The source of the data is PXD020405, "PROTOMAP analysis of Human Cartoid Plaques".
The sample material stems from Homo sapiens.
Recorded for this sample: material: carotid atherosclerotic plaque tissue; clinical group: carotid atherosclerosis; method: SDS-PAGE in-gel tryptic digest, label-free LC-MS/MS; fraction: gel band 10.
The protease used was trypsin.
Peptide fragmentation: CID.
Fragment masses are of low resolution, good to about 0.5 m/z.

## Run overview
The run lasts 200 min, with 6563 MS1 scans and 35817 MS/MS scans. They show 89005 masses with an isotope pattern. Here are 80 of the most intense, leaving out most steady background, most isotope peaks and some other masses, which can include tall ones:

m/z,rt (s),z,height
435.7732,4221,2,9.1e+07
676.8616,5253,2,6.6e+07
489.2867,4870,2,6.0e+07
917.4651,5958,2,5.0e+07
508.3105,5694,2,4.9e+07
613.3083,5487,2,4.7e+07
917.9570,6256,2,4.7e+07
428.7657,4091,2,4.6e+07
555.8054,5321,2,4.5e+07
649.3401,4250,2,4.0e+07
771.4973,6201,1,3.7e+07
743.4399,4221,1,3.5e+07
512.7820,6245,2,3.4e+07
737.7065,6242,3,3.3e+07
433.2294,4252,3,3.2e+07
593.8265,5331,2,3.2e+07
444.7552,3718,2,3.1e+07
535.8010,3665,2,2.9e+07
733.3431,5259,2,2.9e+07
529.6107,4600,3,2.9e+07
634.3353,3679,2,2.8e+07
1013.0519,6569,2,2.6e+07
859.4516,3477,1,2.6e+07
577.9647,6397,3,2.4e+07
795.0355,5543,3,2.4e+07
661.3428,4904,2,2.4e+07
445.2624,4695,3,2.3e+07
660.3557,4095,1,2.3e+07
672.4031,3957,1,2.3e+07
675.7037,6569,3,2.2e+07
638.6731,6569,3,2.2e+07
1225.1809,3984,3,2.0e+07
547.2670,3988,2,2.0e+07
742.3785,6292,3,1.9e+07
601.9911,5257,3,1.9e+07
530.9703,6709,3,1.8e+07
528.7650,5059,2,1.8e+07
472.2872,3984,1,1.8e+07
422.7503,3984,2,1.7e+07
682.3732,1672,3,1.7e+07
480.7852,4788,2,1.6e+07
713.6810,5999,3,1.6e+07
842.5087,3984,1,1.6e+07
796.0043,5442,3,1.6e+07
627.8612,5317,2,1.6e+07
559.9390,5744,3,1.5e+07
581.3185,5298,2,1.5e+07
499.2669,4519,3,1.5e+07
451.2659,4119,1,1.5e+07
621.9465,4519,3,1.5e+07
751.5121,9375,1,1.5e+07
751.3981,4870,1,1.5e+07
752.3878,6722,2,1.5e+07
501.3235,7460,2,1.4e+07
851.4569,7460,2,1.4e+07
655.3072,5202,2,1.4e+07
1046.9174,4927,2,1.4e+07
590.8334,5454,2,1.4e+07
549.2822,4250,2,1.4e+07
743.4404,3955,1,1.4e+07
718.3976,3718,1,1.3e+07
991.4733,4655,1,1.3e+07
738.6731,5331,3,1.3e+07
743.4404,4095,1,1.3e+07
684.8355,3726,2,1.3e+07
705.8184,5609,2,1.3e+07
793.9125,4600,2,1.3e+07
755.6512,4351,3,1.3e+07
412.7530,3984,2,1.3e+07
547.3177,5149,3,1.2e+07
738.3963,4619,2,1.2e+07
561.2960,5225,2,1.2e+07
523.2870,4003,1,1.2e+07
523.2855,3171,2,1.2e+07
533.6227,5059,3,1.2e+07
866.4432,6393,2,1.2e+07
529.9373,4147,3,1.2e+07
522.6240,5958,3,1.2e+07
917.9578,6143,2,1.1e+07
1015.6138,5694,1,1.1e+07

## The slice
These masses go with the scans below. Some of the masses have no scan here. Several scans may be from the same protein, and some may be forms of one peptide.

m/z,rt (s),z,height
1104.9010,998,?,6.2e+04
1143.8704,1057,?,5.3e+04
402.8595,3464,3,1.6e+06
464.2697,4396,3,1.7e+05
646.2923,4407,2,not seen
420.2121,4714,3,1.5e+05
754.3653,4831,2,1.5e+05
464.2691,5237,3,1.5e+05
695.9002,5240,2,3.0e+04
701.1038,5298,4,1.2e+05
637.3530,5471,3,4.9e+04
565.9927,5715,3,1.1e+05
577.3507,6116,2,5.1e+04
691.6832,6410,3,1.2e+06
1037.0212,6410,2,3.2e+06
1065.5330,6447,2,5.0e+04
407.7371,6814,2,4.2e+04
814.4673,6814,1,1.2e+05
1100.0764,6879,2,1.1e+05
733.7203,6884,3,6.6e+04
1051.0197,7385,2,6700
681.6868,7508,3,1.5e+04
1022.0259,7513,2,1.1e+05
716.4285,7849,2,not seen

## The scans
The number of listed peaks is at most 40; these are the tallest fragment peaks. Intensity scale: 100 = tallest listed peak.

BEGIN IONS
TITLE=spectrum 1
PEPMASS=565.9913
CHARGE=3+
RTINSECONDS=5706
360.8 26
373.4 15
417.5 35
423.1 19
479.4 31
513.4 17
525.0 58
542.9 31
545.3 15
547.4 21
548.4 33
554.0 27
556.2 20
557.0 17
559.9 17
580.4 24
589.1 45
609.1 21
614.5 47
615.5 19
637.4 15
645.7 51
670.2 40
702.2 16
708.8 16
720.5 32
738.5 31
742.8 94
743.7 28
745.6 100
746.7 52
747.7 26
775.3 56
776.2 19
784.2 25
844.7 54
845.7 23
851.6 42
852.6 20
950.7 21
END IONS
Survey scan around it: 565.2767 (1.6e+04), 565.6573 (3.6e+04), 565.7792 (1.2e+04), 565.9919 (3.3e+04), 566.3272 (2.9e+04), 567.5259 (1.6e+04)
Suggested sequence: (-17.03)-QTGPISATLVMTRPIK
Estimated confidence: 90%
From: Fibulin-5 (FBLN5, Q9UBX5)
Peak identities: 373.4 = y6++, 423.1 = y7++, 479.4 = y8++, 513.4 = y4, 609.1 = y11++, 614.5 = y5, 615.5 = y5 M+1, 742.8 = y14++, 745.6 = y6, 746.7 = y6 M+1, 784.2 = y15-H2O++, 844.7 = y7, 845.7 = y7 M+1

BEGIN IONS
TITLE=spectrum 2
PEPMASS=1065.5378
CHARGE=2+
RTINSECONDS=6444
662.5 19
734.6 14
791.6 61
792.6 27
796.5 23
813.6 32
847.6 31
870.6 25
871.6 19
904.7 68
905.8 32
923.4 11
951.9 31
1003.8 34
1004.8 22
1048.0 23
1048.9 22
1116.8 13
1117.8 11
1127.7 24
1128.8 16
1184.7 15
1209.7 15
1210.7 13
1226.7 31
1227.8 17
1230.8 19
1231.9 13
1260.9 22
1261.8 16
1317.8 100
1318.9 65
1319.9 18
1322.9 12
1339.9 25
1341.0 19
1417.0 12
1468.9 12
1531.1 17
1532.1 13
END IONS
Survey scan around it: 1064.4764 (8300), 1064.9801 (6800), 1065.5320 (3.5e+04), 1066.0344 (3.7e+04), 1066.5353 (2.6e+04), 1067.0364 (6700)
Suggested sequence: VENQENVSNLVIEDTE(+57.02)LK
Estimated confidence: 35%
Also possible: VENQENVSNLVIED(+57.02)TELK [35%]; VENQENVSNLVIE(+57.02)DTELK [5%]
From: Adenylyl cyclase-associated protein 1 (CAP1, Q01518), if the peptide is right
Peak identities for the leading candidate: 662.5 = y5, 791.6 = y6, 792.6 = y6 M+1, 796.5 = b7-NH3, 813.6 = b7, 904.7 = y7, 905.8 = y7 M+1, 951.9 = y16++, 1003.8 = y8, 1004.8 = y8 M+1, 1116.8 = y9, 1117.8 = y9 M+1, 1127.7 = b10, 1128.8 = b10 M+1, 1209.7 = b11-NH3, 1210.7 = b11-NH3 M+1, 1226.7 = b11, 1227.8 = b11 M+1, 1230.8 = y10, 1231.9 = y10 M+1, 1317.8 = y11, 1318.9 = y11 M+1, 1322.9 = b12-NH3, 1339.9 = b12, 1341.0 = b12 M+1, 1417.0 = y12, 1468.9 = b13

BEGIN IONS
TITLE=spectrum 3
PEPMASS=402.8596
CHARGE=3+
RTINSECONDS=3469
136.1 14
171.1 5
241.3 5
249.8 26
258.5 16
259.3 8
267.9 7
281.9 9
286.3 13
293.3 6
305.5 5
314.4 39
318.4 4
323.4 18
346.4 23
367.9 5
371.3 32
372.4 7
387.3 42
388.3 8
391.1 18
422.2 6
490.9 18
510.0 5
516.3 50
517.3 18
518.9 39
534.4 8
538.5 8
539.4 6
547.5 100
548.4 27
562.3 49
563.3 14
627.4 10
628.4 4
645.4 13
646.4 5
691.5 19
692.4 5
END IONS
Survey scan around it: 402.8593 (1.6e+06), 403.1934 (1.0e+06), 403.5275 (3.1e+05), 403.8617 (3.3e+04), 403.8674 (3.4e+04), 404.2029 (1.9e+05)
Suggested sequence: VADM(+15.99)EEMLPR
Estimated confidence: 45%
From: Carboxypeptidase Q (CPQ, Q9Y646), if the peptide is right
Peak identities: 171.1 = b2, 281.9 = b5++, 286.3 = b3, 314.4 = y5-H2O++, 323.4 = y5++, 346.4 = b6++, 510.0 = y8-H2O++, 516.3 = y4, 517.3 = y4 M+1, 518.9 = y8++, 562.3 = b5, 563.3 = b5 M+1, 627.4 = y5-H2O, 628.4 = y5-H2O M+1, 645.4 = y5, 646.4 = y5 M+1, 691.5 = b6, 692.4 = b6 M+1

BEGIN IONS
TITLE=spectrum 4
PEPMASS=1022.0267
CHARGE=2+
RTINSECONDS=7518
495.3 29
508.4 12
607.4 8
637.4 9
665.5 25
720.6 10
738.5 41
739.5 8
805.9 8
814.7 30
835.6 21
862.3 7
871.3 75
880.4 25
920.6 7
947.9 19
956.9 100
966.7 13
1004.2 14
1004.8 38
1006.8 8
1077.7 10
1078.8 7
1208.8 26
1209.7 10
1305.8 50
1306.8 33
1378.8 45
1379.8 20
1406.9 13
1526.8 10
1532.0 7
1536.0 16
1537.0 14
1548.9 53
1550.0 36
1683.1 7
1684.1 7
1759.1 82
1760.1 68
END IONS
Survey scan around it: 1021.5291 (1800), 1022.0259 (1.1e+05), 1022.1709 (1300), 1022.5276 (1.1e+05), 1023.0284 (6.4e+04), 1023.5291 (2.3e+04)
Suggested sequence: GGAVPIGIGIGNADITEM(+15.99)QTI
Estimated confidence: 99%
From: Collagen alpha-3(VI) chain (COL6A3, P12111)
Peak identities: 495.3 = b6, 508.4 = y4, 637.4 = y5, 665.5 = b8, 720.6 = y6-H2O, 738.5 = y6, 739.5 = y6 M+1, 835.6 = b10, 920.6 = y18-H2O++, 966.7 = y8, 1006.8 = b12, 1077.7 = b13, 1078.8 = b13 M+1, 1208.8 = y11, 1209.7 = y11 M+1, 1305.8 = b15, 1306.8 = b15 M+1, 1378.8 = y13, 1379.8 = y13 M+1, 1406.9 = b16, 1532.0 = y15-NH3, 1536.0 = b17, 1537.0 = b17 M+1, 1548.9 = y15, 1550.0 = y15 M+1, 1683.1 = b18, 1684.1 = b18 M+1, 1759.1 = y17, 1760.1 = y17 M+1

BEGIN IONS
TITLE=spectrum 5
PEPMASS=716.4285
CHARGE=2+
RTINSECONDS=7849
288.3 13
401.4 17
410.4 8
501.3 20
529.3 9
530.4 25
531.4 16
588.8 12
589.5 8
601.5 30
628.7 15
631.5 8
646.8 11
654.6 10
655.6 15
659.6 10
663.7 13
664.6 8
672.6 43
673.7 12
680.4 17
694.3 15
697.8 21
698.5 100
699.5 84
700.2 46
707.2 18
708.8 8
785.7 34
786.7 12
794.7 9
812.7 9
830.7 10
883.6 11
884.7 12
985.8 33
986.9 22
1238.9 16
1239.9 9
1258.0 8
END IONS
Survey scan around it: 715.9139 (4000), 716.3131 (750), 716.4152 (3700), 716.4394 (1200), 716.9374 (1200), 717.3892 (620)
Suggested sequence: NTKARTSASIILR via the M+1 peak
Estimated confidence: 70%
From: T-complex protein 1 subunit alpha (TCP1, P17987), if the peptide is right
Peak identities: 288.3 = y2, 401.4 = y3, 601.5 = y5, 654.6 = y6-H2O or b6-H2O, 672.6 = y6, 673.7 = y6 M+1, 707.2 = prec-H2O++, 830.7 = b8, 1238.9 = b12-H2O, 1239.9 = b12-H2O M+1

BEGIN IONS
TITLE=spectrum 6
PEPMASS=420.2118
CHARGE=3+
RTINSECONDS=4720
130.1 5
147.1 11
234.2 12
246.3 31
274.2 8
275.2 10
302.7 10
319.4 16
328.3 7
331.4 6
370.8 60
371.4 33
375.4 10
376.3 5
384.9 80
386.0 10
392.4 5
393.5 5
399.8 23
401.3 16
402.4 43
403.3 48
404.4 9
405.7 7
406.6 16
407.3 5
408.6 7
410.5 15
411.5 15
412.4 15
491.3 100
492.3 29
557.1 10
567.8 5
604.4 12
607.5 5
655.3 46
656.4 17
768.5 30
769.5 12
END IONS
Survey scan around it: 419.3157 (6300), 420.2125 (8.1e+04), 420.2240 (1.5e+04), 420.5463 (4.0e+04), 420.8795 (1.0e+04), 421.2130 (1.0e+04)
Suggested sequence: EFHT(-18.01)TGLAWSK
Estimated confidence: 35%
Also possible: EFHTT(-18.01)GLAWSK [35%]; E(-18.01)FHTTGLAWSK [15%]
From: Adenylyl cyclase-associated protein 1 (CAP1, Q01518)
Peak identities for the leading candidate: 130.1 = y1-NH3, 147.1 = y1, 234.2 = y2, 246.3 = y4++, 302.7 = y5++, 319.4 = b6-H2O++, 331.4 = y6++, 384.9 = b7++, 411.5 = b8-H2O++, 491.3 = y4, 492.3 = y4 M+1, 557.1 = b10++ or y10-NH3++, 604.4 = y5, 655.3 = b6, 656.4 = b6 M+1, 768.5 = b7, 769.5 = b7 M+1

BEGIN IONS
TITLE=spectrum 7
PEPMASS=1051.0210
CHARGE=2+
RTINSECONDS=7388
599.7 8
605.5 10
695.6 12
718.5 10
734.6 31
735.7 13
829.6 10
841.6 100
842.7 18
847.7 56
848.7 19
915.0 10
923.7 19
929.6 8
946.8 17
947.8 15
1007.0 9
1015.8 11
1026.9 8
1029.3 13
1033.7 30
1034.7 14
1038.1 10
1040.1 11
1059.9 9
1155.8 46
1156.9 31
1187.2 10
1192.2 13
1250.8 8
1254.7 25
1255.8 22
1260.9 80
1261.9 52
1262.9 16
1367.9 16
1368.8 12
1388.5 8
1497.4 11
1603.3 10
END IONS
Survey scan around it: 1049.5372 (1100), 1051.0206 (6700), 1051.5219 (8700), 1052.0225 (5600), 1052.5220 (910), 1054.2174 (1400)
Suggested sequence: (+27.99)-VENQENVSNLVIEDTELK
Estimated confidence: 40%
From: Adenylyl cyclase-associated protein 1 (CAP1, Q01518), if the peptide is right
Peak identities: 605.5 = y5, 734.6 = y6, 735.7 = y6 M+1, 829.6 = y7-H2O, 841.6 = b7, 842.7 = b7 M+1, 847.7 = y7, 848.7 = y7 M+1, 946.8 = y8, 1059.9 = y9, 1155.8 = b10, 1156.9 = b10 M+1, 1254.7 = b11, 1255.8 = b11 M+1, 1260.9 = y11, 1261.9 = y11 M+1, 1367.9 = b12, 1368.8 = b12 M+1

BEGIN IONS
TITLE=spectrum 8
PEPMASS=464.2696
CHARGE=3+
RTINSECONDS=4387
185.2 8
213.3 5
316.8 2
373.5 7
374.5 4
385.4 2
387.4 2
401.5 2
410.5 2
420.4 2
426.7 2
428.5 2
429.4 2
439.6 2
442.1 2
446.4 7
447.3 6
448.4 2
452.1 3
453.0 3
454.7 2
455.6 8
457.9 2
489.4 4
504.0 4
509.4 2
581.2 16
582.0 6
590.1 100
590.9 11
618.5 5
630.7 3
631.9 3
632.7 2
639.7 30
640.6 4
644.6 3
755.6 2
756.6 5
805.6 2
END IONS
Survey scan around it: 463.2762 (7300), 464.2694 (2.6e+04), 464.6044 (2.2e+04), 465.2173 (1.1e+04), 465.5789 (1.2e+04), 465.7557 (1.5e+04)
Suggested sequence: IPYDAKTIQTIK
Estimated confidence: 75%
From: Leucine-rich repeat and coiled-coil domain-containing protein 1 (LRRCC1, Q9C099), if the peptide is right
Peak identities: 509.4 = y9++, 639.7 = y11++

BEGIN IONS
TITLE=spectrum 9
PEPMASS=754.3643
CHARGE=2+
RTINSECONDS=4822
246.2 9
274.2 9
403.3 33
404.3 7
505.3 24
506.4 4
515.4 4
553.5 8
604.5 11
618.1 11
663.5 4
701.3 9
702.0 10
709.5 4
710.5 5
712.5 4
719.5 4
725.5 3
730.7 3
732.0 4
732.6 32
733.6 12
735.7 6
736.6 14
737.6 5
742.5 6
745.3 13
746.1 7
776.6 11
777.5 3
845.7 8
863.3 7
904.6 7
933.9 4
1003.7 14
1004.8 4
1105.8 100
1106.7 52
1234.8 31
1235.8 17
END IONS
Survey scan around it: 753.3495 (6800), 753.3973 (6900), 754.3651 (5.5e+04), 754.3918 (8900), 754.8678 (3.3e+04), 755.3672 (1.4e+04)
Suggested sequence: C(+71.04)VEPYIQVSENR
Estimated confidence: 75%
From: EGF-containing fibulin-like extracellular matrix protein 2 (EFEMP2, O95967), if the peptide is right
Peak identities: 246.2 = a2, 274.2 = b2, 403.3 = b3, 404.3 = b3 M+1, 553.5 = y9++, 604.5 = y5, 618.1 = y10++, 663.5 = b5, 732.6 = y6, 733.6 = y6 M+1, 745.3 = prec-H2O++, 776.6 = b6, 777.5 = b6 M+1, 845.7 = y7, 904.6 = b7, 1003.7 = b8, 1004.8 = b8 M+1, 1105.8 = y9, 1106.7 = y9 M+1, 1234.8 = y10, 1235.8 = y10 M+1

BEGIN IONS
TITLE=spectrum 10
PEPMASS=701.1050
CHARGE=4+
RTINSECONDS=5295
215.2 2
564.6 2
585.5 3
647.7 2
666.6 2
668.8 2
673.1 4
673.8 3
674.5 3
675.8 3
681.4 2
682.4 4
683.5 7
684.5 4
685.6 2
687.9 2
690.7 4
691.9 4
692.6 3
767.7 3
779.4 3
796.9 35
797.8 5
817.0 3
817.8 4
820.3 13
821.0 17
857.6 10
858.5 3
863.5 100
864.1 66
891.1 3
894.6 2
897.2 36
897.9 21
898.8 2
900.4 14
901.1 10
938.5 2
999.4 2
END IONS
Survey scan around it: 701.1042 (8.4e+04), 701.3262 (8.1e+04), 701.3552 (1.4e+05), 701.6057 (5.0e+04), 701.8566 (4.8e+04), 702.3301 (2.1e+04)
Suggested sequence: ITEAPASEKEIVEVKEENIEDATEK
Estimated confidence: 90%
From: High mobility group nucleosome-binding domain-containing protein 5 (HMGN5, P82970)
Peak identities: 817.0 = y14++, 820.3 = y22+++, 863.5 = y23+++, 897.2 = y24+++

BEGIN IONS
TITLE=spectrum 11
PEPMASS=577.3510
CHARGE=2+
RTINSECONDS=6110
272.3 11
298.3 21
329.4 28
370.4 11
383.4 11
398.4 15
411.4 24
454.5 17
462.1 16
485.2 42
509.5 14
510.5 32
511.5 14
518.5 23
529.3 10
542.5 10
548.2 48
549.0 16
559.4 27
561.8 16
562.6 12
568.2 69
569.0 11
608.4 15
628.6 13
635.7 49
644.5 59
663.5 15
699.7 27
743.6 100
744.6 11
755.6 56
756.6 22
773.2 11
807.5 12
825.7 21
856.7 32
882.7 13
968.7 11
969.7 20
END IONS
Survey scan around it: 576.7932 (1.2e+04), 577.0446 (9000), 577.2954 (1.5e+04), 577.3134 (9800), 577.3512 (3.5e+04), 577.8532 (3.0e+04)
Suggested sequence: LALLVDTVGPR
Estimated confidence: 99%
From: Carboxypeptidase Q (CPQ, Q9Y646)
Peak identities: 272.3 = y2, 298.3 = b3, 329.4 = y3, 383.4 = a4, 411.4 = b4, 485.2 = y9++, 510.5 = b5, 511.5 = b5 M+1, 529.3 = y5, 568.2 = prec-H2O++, 644.5 = y6, 743.6 = y7, 744.6 = y7 M+1, 825.7 = b8, 856.7 = y8, 882.7 = b9, 969.7 = y9

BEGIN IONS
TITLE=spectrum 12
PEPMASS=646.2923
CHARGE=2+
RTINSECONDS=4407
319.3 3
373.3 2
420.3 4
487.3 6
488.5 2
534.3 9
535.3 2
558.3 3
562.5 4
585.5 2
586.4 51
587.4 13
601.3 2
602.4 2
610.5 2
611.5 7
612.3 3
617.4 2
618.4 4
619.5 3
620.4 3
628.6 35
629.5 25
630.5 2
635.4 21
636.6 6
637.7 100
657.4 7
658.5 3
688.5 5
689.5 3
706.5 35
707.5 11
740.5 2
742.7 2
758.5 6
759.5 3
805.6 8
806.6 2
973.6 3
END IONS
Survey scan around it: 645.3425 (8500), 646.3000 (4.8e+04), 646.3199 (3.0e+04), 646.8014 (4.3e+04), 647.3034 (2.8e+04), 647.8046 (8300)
Suggested sequence: not identified

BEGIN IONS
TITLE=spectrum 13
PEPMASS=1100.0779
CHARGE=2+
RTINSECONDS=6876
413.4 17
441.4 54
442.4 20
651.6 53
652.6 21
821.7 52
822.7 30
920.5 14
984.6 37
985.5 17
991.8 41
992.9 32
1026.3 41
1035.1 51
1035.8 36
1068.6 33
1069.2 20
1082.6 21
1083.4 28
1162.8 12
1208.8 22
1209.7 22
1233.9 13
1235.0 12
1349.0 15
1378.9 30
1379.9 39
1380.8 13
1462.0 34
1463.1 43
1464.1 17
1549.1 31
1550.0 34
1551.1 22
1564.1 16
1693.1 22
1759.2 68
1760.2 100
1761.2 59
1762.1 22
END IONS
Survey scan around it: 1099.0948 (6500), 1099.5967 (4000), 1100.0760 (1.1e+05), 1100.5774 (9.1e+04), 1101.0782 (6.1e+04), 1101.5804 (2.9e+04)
Against scan 4, the neutral mass is about 156.10 Da heavier. Shared peaks include scan 4's y11, y13, y15 and y17. Moved by the same mass: that scan's b6 to 651.6 (b7 here), b8 to 821.7 (b9 here), b10 to 991.8 (b11 here), b12 to 1162.8 (b13 here), b13 to 1233.9 (b14 here).
Suggested sequence: RGGAVPIGIGIGNADITEM(+15.99)QTI
Estimated confidence: 90%
From: Collagen alpha-3(VI) chain (COL6A3, P12111)
Peak identities: 413.4 = a5, 441.4 = b5, 442.4 = b5 M+1, 651.6 = b7, 652.6 = b7 M+1, 821.7 = b9, 822.7 = b9 M+1, 920.5 = b19++, 991.8 = b11, 992.9 = b11 M+1, 1162.8 = b13, 1208.8 = y11, 1233.9 = b14, 1235.0 = b14 M+1, 1349.0 = b15, 1378.9 = y13, 1462.0 = b16, 1549.1 = y15, 1550.0 = y15 M+1, 1759.2 = y17

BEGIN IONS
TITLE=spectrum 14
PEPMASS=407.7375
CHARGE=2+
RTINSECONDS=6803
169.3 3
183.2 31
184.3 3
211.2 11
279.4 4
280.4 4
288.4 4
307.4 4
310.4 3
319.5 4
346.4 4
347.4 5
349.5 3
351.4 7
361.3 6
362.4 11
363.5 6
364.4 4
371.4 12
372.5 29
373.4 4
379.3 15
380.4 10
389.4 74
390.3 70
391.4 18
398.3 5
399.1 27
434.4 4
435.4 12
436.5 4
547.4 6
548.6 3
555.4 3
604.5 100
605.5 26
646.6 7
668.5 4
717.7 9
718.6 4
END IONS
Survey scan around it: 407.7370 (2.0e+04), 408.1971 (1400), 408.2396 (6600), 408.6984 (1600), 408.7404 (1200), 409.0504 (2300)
Suggested sequence: PISEQIK
Estimated confidence: 90%
From: Adenylyl cyclase-associated protein 1 (CAP1, Q01518)
Peak identities: 183.2 = a2, 211.2 = b2, 371.4 = y3-NH3, 399.1 = prec-H2O++, 555.4 = b5, 604.5 = y5, 605.5 = y5 M+1, 668.5 = b6, 717.7 = y6, 718.6 = y6 M+1

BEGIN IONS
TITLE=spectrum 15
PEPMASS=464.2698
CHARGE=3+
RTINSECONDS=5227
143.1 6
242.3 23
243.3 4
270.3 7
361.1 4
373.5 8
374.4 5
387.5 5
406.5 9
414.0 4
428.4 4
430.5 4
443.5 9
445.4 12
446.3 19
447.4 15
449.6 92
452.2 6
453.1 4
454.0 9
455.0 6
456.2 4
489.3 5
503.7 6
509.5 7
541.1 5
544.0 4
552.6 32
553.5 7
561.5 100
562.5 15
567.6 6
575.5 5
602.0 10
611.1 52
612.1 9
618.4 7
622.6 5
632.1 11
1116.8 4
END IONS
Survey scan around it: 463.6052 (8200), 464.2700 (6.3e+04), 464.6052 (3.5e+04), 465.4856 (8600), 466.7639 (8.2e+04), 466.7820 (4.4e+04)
Suggested sequence: IPYDAKTIQTIK
Estimated confidence: 90%
From: Leucine-rich repeat and coiled-coil domain-containing protein 1 (LRRCC1, Q9C099)
Peak identities: 242.3 = y2-H2O, 361.1 = y3, 509.5 = y9++

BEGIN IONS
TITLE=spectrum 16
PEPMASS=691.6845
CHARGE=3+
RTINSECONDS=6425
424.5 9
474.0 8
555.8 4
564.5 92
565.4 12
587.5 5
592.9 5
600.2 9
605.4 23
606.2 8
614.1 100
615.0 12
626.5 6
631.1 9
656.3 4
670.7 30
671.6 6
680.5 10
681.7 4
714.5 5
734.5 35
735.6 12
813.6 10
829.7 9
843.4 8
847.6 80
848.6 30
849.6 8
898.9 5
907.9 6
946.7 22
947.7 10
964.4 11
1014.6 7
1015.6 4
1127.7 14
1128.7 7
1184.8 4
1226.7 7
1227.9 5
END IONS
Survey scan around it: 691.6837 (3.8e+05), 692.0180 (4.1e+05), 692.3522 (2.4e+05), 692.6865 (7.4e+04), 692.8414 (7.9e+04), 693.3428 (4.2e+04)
Suggested sequence: VENQENVSNLVIEDTELK
Estimated confidence: 99%
From: Adenylyl cyclase-associated protein 1 (CAP1, Q01518)
Peak identities: 424.5 = y7++, 474.0 = y8++, 564.5 = b10++, 600.2 = b5, 605.4 = y5, 606.2 = y5 M+1, 614.1 = b11++, 631.1 = y11++, 670.7 = b12++, 680.5 = y12++, 714.5 = b6, 734.5 = y6, 735.6 = y6 M+1, 813.6 = b7, 829.7 = y7-H2O, 843.4 = b15++, 847.6 = y7, 848.6 = y7 M+1, 907.9 = b16++, 946.7 = y8, 947.7 = y8 M+1, 964.4 = b17++, 1014.6 = b9, 1015.6 = b9 M+1, 1127.7 = b10, 1128.7 = b10 M+1, 1226.7 = b11, 1227.9 = b11 M+1

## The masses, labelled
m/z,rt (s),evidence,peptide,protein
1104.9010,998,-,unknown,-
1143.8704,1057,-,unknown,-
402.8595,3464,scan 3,VADM(+15.99)EEMLPR (only a guess),"CPQ, if the peptide is right"
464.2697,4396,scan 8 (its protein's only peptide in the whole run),IPYDAKTIQTIK (uncertain),"LRRCC1, if the peptide is right (rests on one peptide)"
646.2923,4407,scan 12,unknown,-
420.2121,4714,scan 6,EFHT(-18.01)TGLAWSK (site uncertain),CAP1
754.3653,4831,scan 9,C(+71.04)VEPYIQVSENR (uncertain),"EFEMP2, if the peptide is right"
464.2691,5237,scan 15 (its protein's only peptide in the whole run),IPYDAKTIQTIK,LRRCC1 (rests on one peptide)
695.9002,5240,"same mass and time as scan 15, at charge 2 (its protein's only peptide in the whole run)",IPYDAKTIQTIK,LRRCC1 (rests on one peptide)
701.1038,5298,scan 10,ITEAPASEKEIVEVKEENIEDATEK,HMGN5
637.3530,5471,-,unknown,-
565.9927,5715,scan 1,(-17.03)-QTGPISATLVMTRPIK,FBLN5
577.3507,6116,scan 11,LALLVDTVGPR,CPQ
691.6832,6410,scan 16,VENQENVSNLVIEDTELK,CAP1
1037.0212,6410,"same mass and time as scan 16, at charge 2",VENQENVSNLVIEDTELK,CAP1
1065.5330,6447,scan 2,VENQENVSNLVIEDTE(+57.02)LK (only a guess),"CAP1, if the peptide is right"
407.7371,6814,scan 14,PISEQIK,CAP1
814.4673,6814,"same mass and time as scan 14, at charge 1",PISEQIK,CAP1
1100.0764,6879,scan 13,RGGAVPIGIGIGNADITEM(+15.99)QTI,COL6A3
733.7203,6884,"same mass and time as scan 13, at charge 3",RGGAVPIGIGIGNADITEM(+15.99)QTI,COL6A3
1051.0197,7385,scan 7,(+27.99)-VENQENVSNLVIEDTELK (only a guess),"CAP1, if the peptide is right"
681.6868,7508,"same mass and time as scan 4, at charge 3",GGAVPIGIGIGNADITEM(+15.99)QTI,COL6A3
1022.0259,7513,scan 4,GGAVPIGIGIGNADITEM(+15.99)QTI,COL6A3
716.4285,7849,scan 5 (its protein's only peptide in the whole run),NTKARTSASIILR via the M+1 peak (uncertain),"TCP1, if the peptide is right (rests on one peptide)"

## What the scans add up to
- Scans 4 and 13: 2 peptides of Collagen alpha-3(VI) chain (COL6A3, P12111). These scans cover residues 1157-1178 of its 3177 residues.
- Scans 6, 14 and 16: 3 peptides of Adenylyl cyclase-associated protein 1 (CAP1, Q01518). These scans cover residues 107-113, 199-209 and 331-348 of its 475 residues. Scans 2 and 7 may belong here too.